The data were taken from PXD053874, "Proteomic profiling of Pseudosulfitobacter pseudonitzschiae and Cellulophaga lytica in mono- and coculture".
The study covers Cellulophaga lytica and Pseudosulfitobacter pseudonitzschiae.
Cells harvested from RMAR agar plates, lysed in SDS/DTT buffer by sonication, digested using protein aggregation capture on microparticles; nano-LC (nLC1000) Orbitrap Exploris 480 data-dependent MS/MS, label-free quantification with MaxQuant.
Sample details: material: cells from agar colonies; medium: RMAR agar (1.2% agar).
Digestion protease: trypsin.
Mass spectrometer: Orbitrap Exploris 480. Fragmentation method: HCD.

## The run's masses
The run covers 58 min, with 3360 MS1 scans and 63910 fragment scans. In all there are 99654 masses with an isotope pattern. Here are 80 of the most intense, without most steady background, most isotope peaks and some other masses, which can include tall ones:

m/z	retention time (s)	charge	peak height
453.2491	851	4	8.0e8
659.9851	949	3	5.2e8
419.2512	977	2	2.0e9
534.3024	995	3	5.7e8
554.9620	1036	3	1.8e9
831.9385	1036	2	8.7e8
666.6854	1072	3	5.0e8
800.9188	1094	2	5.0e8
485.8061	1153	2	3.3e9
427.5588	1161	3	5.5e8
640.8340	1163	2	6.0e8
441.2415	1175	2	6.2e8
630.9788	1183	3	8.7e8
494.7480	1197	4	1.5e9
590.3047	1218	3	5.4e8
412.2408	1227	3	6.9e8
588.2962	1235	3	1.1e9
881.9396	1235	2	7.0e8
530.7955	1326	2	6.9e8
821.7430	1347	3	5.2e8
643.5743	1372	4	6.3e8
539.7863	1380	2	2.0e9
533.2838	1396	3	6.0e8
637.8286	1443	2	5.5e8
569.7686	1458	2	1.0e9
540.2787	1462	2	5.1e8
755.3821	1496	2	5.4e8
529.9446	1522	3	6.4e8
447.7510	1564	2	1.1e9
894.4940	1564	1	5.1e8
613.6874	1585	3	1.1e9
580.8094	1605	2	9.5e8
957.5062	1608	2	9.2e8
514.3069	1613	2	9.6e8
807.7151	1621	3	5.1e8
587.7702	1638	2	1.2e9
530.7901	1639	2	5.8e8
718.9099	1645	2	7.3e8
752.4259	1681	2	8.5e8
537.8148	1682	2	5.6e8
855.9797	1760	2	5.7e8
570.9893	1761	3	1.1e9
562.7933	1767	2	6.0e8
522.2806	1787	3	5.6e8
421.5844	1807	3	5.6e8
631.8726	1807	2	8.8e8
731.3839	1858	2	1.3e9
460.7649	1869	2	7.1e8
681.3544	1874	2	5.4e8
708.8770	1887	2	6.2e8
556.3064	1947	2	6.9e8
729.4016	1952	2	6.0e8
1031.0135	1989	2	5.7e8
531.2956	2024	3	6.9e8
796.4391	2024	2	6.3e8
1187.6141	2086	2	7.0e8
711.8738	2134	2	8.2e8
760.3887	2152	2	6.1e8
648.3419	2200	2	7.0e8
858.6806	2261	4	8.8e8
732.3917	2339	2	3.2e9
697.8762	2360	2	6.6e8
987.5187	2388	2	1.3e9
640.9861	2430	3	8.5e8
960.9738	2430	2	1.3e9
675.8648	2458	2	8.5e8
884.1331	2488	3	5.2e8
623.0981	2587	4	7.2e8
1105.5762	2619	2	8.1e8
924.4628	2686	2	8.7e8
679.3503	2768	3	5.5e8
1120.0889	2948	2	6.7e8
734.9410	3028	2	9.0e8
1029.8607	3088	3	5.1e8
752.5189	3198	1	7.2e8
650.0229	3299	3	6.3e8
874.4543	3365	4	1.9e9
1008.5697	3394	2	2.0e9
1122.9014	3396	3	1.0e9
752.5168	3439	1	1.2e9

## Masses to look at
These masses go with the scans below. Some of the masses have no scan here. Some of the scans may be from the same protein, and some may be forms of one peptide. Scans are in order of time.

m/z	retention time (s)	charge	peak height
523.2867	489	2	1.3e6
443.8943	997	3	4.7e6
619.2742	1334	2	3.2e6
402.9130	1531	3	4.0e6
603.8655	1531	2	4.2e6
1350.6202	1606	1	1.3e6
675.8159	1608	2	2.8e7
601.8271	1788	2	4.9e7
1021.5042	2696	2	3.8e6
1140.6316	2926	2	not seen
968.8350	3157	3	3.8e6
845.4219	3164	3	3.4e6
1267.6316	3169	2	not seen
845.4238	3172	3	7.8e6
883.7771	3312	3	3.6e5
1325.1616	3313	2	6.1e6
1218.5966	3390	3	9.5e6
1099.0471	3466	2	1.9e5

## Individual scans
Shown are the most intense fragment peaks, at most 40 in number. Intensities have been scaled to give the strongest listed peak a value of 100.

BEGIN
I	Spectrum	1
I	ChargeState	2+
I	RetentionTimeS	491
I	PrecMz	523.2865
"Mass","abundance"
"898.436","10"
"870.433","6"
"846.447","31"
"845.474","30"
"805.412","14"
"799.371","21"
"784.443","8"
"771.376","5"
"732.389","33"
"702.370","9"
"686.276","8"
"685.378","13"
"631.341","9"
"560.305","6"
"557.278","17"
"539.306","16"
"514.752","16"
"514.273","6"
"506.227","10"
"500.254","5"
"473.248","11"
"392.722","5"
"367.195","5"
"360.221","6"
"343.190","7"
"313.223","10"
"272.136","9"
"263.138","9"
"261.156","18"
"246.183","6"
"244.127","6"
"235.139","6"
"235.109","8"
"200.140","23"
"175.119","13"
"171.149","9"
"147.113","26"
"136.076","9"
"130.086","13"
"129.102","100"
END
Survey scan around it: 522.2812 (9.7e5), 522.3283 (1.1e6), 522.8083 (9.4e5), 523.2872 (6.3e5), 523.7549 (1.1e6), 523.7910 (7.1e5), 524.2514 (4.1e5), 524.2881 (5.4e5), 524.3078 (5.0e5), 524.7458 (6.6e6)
Matched peaks: none made
Interpretation: no reliable match
Several fragments fit a peptide of similar m/z: AKITAAEVNK (2+, m/z 522.81): y1 147.113, b2 200.140, y2 261.156, b3 313.223, y3 360.221, y5 560.305, y6 631.341, y7 732.389, y8 845.474

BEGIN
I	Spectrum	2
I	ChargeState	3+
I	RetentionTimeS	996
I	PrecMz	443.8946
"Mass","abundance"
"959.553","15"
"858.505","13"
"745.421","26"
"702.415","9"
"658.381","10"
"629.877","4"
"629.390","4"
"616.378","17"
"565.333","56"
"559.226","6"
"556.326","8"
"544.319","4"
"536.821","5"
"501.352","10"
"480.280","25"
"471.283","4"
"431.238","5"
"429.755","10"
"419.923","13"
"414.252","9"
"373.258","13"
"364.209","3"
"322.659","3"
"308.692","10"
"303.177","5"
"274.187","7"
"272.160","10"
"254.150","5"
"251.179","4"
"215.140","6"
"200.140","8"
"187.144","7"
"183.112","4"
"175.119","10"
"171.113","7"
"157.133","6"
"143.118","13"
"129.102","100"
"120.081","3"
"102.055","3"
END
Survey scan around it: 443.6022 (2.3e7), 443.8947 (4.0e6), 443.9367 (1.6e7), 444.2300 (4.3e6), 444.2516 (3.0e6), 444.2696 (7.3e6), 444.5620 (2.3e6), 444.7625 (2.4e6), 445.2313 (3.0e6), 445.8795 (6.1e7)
Matched peaks:
175.119	y1
559.226	b5
431.238	y3
303.177	y2
544.319	y4
Interpretation: SNHGYINLQQR
Confidence in the match: high, 90%
From: Putative transcriptional regulator, Crp/Fnr family (Celly_0713, F0RBT0)
Another precursor seems to contribute: AKGLTLEDKVVR (3+, m/z 443.60): b2 200.140, y2 274.187, y3 373.258, y4 501.352, y5 616.378, y6 745.421, y7 858.505, y8 959.553

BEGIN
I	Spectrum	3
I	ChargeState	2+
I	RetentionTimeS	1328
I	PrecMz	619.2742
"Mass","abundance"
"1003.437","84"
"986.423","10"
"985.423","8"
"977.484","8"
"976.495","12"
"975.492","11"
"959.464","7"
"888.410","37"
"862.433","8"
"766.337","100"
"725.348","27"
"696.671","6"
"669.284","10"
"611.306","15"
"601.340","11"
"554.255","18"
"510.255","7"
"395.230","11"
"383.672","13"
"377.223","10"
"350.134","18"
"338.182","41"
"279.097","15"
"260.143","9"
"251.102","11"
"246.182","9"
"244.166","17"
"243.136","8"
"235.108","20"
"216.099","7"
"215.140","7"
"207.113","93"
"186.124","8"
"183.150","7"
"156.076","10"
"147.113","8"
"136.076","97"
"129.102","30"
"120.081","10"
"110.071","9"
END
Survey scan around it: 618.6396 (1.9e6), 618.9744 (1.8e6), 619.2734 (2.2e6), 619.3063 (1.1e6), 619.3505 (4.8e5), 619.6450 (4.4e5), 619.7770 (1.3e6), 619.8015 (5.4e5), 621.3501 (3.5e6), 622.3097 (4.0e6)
Matched peaks:
136.076	imm Y
207.113	a2
1003.437	y8
888.410	y7
129.102	y1-H2O
725.348	y6
235.108	b2
350.134	b3
279.097	internal YD
611.306	y5
251.102	internal YD-CO
395.230	y3
120.081	imm F
147.113	y1
985.423	y8-H2O
510.255	y4
216.099	internal NT
Interpretation: AYDYNTDTFK
Confidence in the match: very high, 99%
From: SusE outer membrane protein domain-containing protein (Celly_2431, F0RHI2)

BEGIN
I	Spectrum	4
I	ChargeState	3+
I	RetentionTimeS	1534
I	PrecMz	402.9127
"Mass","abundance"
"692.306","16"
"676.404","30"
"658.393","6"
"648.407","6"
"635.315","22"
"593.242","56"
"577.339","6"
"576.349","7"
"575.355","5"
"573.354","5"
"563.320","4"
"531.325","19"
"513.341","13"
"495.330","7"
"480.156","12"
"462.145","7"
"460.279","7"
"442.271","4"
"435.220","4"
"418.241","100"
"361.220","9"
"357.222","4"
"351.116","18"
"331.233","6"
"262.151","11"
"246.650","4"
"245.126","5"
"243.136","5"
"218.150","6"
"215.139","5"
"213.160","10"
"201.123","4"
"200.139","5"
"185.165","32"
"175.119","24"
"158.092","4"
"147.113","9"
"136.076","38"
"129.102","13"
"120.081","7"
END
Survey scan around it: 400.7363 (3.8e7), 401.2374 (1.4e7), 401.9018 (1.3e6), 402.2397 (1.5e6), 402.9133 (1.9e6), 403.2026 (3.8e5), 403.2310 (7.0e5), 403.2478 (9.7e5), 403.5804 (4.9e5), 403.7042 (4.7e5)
Matched peaks:
418.241	y4
136.076	imm Y
676.404	b6
175.119	y1
531.325	y5
513.341	b5
262.151	y2
361.220	y3
495.330	b5-H2O
648.407	a6
658.393	b6-H2O
245.126	y2-NH3
158.092	y1-NH3
Interpretation: KLIASYLGVSR
Confidence in the match: very high, 99%
From: Putative transcriptional regulator, Crp/Fnr family (Celly_0713, F0RBT0)

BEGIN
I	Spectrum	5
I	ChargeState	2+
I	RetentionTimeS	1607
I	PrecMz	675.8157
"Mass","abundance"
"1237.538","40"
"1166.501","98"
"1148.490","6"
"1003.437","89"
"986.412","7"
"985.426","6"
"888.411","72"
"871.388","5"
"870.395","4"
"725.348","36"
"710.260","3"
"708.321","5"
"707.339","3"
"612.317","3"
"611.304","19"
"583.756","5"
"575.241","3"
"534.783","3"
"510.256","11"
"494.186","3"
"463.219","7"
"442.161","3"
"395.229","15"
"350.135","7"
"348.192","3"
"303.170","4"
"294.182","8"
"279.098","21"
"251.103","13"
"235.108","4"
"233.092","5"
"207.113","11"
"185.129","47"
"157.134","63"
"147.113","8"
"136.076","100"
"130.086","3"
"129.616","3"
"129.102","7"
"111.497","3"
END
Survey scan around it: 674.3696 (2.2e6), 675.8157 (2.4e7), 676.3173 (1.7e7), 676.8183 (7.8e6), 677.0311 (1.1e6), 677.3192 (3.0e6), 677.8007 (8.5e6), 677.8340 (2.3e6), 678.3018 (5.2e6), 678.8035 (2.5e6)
Relative to scan 3, the neutral mass is about 113.08 Da heavier. The peaks in common include scan 3's y1, y3, y4, y5, y6, y7 and y8. Moved by the same mass: scan 3's b2 to 348.192 (b3 here), b3 to 463.219 (b4 here).
Matched peaks:
136.076	imm Y
1166.501	y9
1003.437	y8
888.411	y7
157.134	a2
185.129	b2
1237.538	y10
725.348	y6
279.098	internal YD
611.304	y5
395.229	y3
251.103	internal YD-CO
510.256	y4
207.113	internal AY-CO
147.113	y1
294.182	y2
350.135	internal AYD
463.219	b4
129.102	y1-H2O
986.412	y8-NH3
1148.490	y9-H2O
985.426	y8-H2O
583.756	y9++
708.321	y6-NH3
871.388	y7-NH3
235.108	internal AY
870.395	y7-H2O
494.186	internal DYNT
348.192	b3
130.086	y1-NH3
442.161	internal YDY
575.241	y9-NH3++
707.339	y6-H2O
Interpretation: LAYDYNTDTFK
Confidence in the match: very high, 99%
From: SusE outer membrane protein domain-containing protein (Celly_2431, F0RHI2)

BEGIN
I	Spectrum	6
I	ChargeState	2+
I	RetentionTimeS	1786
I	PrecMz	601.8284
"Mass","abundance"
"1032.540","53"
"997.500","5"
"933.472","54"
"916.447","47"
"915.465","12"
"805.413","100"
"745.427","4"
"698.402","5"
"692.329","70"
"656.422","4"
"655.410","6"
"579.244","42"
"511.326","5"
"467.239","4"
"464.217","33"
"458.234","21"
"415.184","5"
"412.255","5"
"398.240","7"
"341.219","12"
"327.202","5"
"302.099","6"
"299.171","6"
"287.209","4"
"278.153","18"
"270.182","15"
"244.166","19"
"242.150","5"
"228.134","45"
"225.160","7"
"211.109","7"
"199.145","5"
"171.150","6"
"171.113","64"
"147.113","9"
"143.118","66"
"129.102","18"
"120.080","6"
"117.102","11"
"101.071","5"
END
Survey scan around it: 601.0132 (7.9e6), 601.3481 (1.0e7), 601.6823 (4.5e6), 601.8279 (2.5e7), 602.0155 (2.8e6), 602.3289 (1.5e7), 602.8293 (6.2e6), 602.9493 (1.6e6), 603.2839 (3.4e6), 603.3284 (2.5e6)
Matched peaks:
805.413	y7
692.329	y6
143.118	a2
171.113	b2
933.472	y8
1032.540	y9
916.447	y8-NH3
228.134	internal VQ
579.244	y5
464.217	y4
458.234	y8-H2O++
129.102	y1-H2O
278.153	y2
270.182	b3
341.219	internal VQL
915.465	y8-H2O
147.113	y1
398.240	b4
302.099	internal DGE
171.150	internal VV-CO
511.326	b5
242.150	internal QL
101.071	imm Q
327.202	internal VVQ
199.145	internal VV
415.184	internal IDGE
467.239	y8++
Interpretation: AVVQLIDGEMK
Confidence in the match: very high, 99%
From: SusE outer membrane protein domain-containing protein (Celly_2431, F0RHI2)

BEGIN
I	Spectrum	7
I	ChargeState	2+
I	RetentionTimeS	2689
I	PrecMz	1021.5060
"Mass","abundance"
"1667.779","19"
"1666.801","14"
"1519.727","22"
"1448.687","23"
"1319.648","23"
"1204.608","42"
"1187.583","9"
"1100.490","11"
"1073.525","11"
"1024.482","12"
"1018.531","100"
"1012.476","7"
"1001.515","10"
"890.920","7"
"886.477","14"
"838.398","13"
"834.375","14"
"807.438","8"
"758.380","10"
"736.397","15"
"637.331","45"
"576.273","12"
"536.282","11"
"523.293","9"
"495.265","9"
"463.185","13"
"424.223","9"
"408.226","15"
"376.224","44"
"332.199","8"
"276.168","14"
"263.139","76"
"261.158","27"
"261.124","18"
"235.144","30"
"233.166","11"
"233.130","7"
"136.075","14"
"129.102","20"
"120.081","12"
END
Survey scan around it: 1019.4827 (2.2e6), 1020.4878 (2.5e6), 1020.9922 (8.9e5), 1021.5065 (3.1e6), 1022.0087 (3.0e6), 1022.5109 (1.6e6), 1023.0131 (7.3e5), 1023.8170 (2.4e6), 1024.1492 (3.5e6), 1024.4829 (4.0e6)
Matched peaks: none made
Interpretation: unidentified

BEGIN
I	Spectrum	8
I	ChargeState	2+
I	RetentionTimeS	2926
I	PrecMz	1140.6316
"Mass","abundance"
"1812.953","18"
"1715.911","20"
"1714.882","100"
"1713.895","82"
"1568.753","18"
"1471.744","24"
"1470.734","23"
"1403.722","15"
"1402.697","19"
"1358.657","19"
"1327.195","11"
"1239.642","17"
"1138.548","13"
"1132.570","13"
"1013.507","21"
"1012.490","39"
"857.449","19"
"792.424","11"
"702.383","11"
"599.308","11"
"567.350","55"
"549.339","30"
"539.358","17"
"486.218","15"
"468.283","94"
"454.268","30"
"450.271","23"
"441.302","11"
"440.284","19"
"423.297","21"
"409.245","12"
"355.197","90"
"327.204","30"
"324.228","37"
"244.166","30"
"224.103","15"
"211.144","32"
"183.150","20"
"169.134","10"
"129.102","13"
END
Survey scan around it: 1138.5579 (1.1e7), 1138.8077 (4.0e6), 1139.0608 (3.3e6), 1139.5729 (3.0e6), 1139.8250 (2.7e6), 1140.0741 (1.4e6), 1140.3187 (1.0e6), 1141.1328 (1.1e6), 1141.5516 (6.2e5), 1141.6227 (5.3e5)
Matched peaks:
468.283	b5
355.197	b4
1713.895	y15
567.350	b6
324.228	internal PLI
211.144	internal PL
244.166	y2
454.268	y4-NH3
549.339	b6-H2O
327.204	a4
450.271	b5-H2O
423.297	internal PLIV
183.150	internal PL-CO
857.449	y15++
440.284	a5
1402.697	y12
1812.953	y16
539.358	a6
1239.642	y11
224.103	b3-H2O
129.102	y1-H2O
702.383	internal PTLYNI
792.424	y7
Interpretation: GSPLIVPTLYNIGYSSFNIPK
Confidence in the match: high, 90%
From: Double-transmembrane region domain protein (Celly_2742, F0RAY2)

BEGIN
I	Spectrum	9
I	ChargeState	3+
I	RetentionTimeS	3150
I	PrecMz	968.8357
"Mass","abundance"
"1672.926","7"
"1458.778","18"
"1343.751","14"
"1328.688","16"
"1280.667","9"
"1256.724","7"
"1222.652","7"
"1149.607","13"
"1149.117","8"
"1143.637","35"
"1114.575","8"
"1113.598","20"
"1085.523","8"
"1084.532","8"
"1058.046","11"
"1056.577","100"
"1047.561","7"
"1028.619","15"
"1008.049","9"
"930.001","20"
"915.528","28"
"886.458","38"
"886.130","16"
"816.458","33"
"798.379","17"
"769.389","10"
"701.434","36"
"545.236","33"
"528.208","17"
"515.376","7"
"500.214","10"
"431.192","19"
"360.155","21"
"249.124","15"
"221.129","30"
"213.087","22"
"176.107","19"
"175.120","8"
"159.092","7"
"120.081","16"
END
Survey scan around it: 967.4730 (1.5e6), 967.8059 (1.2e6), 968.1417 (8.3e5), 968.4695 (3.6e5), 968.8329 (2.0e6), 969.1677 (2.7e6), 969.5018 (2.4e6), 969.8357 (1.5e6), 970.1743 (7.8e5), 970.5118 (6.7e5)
Matched peaks:
1056.577	y19++
886.458	y24+++ isotope
701.434	y6
1143.637	y10
545.236	internal PDFAN
816.458	y7
221.129	a2
915.528	y8
213.087	internal PD
360.155	internal PDF
1113.598	y20++
930.001	y16++
431.192	internal PDFA
1458.778	y13
886.130	y24+++
1328.688	y24++
120.081	imm F
1028.619	y9
249.124	b2
1343.751	y12
1008.049	y18++
175.120	y1
1149.117	y21++
1672.926	y15
159.092	imm W
515.376	y4
1047.561	y19-H2O++
1256.724	y11
1222.652	y22++
Interpretation: FTPDFANPGVWTIDSIDLVDGEIKVR
Confidence in the match: very high, 99%
From: SusE outer membrane protein domain-containing protein (Celly_2431, F0RHI2)

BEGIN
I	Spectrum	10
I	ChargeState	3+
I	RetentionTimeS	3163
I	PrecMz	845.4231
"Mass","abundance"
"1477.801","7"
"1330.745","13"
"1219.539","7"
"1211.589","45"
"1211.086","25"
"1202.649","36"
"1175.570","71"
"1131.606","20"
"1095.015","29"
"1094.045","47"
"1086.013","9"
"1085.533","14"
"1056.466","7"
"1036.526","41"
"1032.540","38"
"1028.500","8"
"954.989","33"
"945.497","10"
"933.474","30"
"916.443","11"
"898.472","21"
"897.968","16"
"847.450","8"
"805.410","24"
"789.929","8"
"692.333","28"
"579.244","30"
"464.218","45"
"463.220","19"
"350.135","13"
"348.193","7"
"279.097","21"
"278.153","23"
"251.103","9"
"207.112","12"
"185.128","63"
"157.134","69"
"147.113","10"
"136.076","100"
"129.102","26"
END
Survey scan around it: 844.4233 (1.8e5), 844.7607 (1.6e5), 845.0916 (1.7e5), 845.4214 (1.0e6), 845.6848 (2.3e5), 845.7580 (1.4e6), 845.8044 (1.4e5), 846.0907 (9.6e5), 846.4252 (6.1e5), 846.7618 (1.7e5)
Compared with scan 5, the neutral mass is about 1183.63 Da heavier. The peaks in common include scan 5's b2, b3, b4 and y1. Moved by the same mass, divided by the ion's charge: that scan's y2 to 1477.801 (y13 here), y9++ to 1175.570 (y20++ here).
Matched peaks:
136.076	imm Y
1175.570	y20++
157.134	a2
185.128	b2
1094.045	y19++
464.218	y4
1211.589	y21++ isotope
1036.526	y18++
1032.540	y9
1202.649	y11
954.989	y17++
579.244	y5
933.474	y8
692.333	y6
129.102	y1-H2O
1211.086	y21++
805.410	y7
278.153	y2
279.097	internal YD
898.472	y16++ isotope
1131.606	y10
463.220	b4
897.968	y16++
1085.533	y19-NH3++
350.135	internal AYD
1330.745	y12
916.443	y8-NH3
147.113	y1
251.103	internal YD-CO
847.450	y15++
789.929	y14++
348.193	b3
1477.801	y13
Interpretation: LAYDYNTDTFKAVVQLIDGEMK
Confidence in the match: very high, 99%
From: SusE outer membrane protein domain-containing protein (Celly_2431, F0RHI2)

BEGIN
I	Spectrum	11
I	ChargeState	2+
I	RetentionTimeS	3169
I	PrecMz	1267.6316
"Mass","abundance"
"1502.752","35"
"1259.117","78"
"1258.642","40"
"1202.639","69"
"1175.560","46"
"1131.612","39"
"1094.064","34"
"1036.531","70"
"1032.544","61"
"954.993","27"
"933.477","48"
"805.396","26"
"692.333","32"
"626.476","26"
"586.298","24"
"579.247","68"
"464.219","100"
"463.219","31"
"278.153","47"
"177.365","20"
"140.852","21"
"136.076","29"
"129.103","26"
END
Same neutral mass as scan 10, at another charge and at about the same time. Recurring here: that scan's y6, y8, y9, y10, y11, y17++, y18++ and y20++.
Matched peaks:
464.219	y4
1259.117	precursor-NH3++
1036.531	y18++
1202.639	y11
579.247	y5
1032.544	y9
933.477	y8
278.153	y2
1175.560	y20++
1258.642	precursor-H2O++
1131.612	y10
692.333	y6
463.219	b4
136.076	imm Y
954.993	y17++
129.103	y1-H2O
Interpretation: LAYDYNTDTFKAVVQLIDGEMK
Confidence in the match: very high, 99%
From: SusE outer membrane protein domain-containing protein (Celly_2431, F0RHI2)

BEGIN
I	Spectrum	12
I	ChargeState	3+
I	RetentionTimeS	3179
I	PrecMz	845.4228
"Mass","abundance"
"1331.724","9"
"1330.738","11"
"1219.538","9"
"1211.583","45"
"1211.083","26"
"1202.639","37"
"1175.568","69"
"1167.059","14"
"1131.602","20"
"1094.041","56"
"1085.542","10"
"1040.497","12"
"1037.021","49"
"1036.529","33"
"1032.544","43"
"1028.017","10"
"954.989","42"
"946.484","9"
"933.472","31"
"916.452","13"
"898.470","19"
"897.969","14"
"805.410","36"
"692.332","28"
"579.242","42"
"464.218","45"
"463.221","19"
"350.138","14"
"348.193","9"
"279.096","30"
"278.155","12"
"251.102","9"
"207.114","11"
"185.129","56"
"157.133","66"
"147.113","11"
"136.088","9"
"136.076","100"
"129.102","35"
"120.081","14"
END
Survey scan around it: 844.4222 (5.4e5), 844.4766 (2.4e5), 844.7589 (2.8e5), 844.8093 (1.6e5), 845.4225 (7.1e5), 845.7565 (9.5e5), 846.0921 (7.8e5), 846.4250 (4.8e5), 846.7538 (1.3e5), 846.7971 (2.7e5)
The same precursor as scan 10 and at about the same time. Recurring here: that scan's y11, y12, y16++, y17++, y18++, y19++, y20++ and y21++.
Matched peaks:
136.076	imm Y
1175.568	y20++
157.133	a2
1094.041	y19++
185.129	b2
1037.021	y18++ isotope
464.218	y4
1211.583	y21++ isotope
1032.544	y9
579.242	y5
954.989	y17++
1202.639	y11
805.410	y7
129.102	y1-H2O
1036.529	y18++
933.472	y8
279.096	internal YD
692.332	y6
1211.083	y21++
1131.602	y10
898.470	y16++ isotope
463.221	b4
120.081	imm F
350.138	internal AYD
897.969	y16++
1167.059	y20-NH3++
916.452	y8-NH3
278.155	y2
1330.738	y12
147.113	y1
1028.017	y18-NH3++
1085.542	y19-NH3++
251.102	internal YD-CO
946.484	y17-NH3++
348.193	b3
Interpretation: LAYDYNTDTFKAVVQLIDGEMK
Confidence in the match: very high, 99%
From: SusE outer membrane protein domain-containing protein (Celly_2431, F0RHI2)

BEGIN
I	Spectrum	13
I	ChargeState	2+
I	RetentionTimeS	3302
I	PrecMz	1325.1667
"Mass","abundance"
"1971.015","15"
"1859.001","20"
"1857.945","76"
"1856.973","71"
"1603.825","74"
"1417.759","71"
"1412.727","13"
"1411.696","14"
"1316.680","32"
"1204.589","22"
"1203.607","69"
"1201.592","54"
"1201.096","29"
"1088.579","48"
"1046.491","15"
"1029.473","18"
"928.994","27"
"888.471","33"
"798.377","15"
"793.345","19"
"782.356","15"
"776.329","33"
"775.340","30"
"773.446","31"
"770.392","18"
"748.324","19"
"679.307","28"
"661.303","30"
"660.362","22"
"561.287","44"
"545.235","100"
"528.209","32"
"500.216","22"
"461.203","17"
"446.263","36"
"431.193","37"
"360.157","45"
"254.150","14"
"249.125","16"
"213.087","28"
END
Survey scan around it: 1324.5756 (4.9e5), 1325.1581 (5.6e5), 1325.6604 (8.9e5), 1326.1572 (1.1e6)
Compared with scan 9, the neutral mass is about 255.17 Da lighter. Recurring here: that scan's b2. Moved by the same mass: that scan's y6 to 446.263 (y4 here), y7 to 561.287 (y5 here), y8 to 660.362 (y6 here), y9 to 773.446 (y7 here), y10 to 888.471 (y8 here).
Matched peaks:
545.235	internal PDFAN
1603.825	y14
1417.759	y13
1856.973	y17
1203.607	y11
1201.592	y22++ isotope
1088.579	y10
360.157	internal PDF
561.287	y5
431.193	internal PDFA
446.263	y4
776.329	b7-NH3
888.471	y8
1316.680	y12
773.446	y7
775.340	b7-H2O
661.303	b6-H2O
1201.096	y22++
679.307	b6
213.087	internal PD
928.994	y17++
660.362	y6
793.345	b7
1029.473	b10-NH3
461.203	b4
249.125	b2
1971.015	y18
1046.491	b10
254.150	internal PGV
Interpretation: FTPDFANPGVWTIDSIDLVDGEIK
Confidence in the match: very high, 99%
From: SusE outer membrane protein domain-containing protein (Celly_2431, F0RHI2)

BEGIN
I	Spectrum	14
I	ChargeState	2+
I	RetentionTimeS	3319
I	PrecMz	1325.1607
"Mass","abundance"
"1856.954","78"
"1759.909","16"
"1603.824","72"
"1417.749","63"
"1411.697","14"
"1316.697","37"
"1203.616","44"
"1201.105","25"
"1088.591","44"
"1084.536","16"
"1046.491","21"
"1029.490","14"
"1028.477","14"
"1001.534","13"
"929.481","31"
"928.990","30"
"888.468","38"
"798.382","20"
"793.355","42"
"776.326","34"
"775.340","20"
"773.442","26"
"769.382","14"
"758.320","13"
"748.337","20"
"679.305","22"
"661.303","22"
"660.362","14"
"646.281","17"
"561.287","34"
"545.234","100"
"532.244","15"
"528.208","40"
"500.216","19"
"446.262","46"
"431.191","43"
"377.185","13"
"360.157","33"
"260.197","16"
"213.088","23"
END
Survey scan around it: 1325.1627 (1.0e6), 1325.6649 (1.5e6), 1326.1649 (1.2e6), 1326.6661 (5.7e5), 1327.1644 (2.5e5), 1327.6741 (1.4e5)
Same precursor as scan 13 and at about the same time. Shared peaks include that scan's y10, y11, y12, y13, y14, y17, y17++ and y22++.
Matched peaks:
545.234	internal PDFAN
1856.954	y17
1603.824	y14
1417.749	y13
446.262	y4
1088.591	y10
1203.616	y11
431.191	internal PDFA
793.355	b7
888.468	y8
1316.697	y12
776.326	b7-NH3
561.287	y5
360.157	internal PDF
928.990	y17++
773.442	y7
1201.105	y22++
213.088	internal PD
661.303	b6-H2O
679.305	b6
1046.491	b10
775.340	b7-H2O
1759.909	y16
260.197	y2
660.362	y6
1028.477	b10-H2O
Interpretation: FTPDFANPGVWTIDSIDLVDGEIK
Confidence in the match: very high, 99%
From: SusE outer membrane protein domain-containing protein (Celly_2431, F0RHI2)

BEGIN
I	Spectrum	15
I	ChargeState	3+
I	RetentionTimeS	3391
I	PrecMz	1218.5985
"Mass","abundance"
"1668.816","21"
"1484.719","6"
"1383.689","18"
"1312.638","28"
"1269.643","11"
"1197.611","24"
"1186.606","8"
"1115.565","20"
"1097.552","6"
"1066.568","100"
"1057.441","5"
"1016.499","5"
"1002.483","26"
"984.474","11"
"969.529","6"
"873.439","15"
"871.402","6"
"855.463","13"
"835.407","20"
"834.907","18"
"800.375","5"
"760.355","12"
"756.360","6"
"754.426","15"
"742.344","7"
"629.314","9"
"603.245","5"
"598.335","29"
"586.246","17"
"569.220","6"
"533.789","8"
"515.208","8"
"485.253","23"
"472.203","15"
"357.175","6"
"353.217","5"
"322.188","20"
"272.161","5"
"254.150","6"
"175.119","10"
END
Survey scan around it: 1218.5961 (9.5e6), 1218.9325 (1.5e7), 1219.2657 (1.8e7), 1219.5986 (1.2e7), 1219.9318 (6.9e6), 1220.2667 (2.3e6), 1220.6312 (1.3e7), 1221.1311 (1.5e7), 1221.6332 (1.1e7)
Matched peaks:
1066.568	y9
598.335	y4
1312.638	y11
1002.483	b9
1197.611	y10
485.253	y3
1668.816	y15
835.407	y15++ isotope
322.188	y2
1115.565	b10
834.907	y15++
754.426	y6
873.439	b8
472.203	internal PSTAD
760.355	b7
984.474	b9-H2O
1269.643	b12-H2O
175.119	y1
629.314	b6
1186.606	b11
533.789	y9++
742.344	b7-H2O
357.175	internal AGLD
1484.719	y13
1097.552	b10-H2O
254.150	b3-H2O
272.161	b3
353.217	b4-H2O
603.245	internal PSTADM
Interpretation: AVTVEEMLELATIAGLDNDPSTADMPNTGVLYFR
Confidence in the match: very high, 99%
From: SusE outer membrane protein domain-containing protein (Celly_2431, F0RHI2)

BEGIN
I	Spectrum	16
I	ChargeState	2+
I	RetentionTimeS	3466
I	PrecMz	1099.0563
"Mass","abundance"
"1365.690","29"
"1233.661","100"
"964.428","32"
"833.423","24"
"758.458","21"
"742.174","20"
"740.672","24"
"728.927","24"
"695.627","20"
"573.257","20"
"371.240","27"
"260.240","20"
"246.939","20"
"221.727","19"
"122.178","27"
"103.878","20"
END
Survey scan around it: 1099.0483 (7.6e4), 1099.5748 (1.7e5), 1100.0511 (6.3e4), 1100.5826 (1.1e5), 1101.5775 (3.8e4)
Matched peaks: none made
Interpretation: none found

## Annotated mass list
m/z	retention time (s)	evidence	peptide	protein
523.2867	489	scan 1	unknown	-
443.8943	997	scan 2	SNHGYINLQQR	Putative transcriptional regulator, Crp/Fnr family (F0RBT0)
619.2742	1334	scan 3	AYDYNTDTFK	SusE outer membrane protein domain-containing protein (F0RHI2)
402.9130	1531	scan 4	KLIASYLGVSR	Putative transcriptional regulator, Crp/Fnr family (F0RBT0)
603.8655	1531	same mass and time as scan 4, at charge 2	KLIASYLGVSR	Putative transcriptional regulator, Crp/Fnr family (F0RBT0)
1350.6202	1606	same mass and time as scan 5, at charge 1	LAYDYNTDTFK	SusE outer membrane protein domain-containing protein (F0RHI2)
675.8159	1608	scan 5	LAYDYNTDTFK	SusE outer membrane protein domain-containing protein (F0RHI2)
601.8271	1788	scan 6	AVVQLIDGEMK	SusE outer membrane protein domain-containing protein (F0RHI2)
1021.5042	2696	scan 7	unknown	-
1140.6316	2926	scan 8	GSPLIVPTLYNIGYSSFNIPK	Double-transmembrane region domain protein (F0RAY2)
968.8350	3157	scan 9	FTPDFANPGVWTIDSIDLVDGEIKVR	SusE outer membrane protein domain-containing protein (F0RHI2)
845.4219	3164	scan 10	LAYDYNTDTFKAVVQLIDGEMK	SusE outer membrane protein domain-containing protein (F0RHI2)
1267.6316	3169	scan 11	LAYDYNTDTFKAVVQLIDGEMK	SusE outer membrane protein domain-containing protein (F0RHI2)
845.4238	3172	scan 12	LAYDYNTDTFKAVVQLIDGEMK	SusE outer membrane protein domain-containing protein (F0RHI2)
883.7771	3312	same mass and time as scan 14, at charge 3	FTPDFANPGVWTIDSIDLVDGEIK	SusE outer membrane protein domain-containing protein (F0RHI2)
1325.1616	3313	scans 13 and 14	FTPDFANPGVWTIDSIDLVDGEIK	SusE outer membrane protein domain-containing protein (F0RHI2)
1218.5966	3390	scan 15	AVTVEEMLELATIAGLDNDPSTADMPNTGVLYFR	SusE outer membrane protein domain-containing protein (F0RHI2)
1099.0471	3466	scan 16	unknown	-

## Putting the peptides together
- Scans 2 and 4: 2 peptides of Putative transcriptional regulator, Crp/Fnr family (Celly_0713, F0RBT0). These scans cover residues 132-142 and 172-182 of its 190 residues.
- Scans 3, 5, 6, 9, 10, 11, 12, 13, 14 and 15: 7 peptides of SusE outer membrane protein domain-containing protein (Celly_2431, F0RHI2). These scans cover residues 101-134, 286-307 and 379-404 of its 454 residues.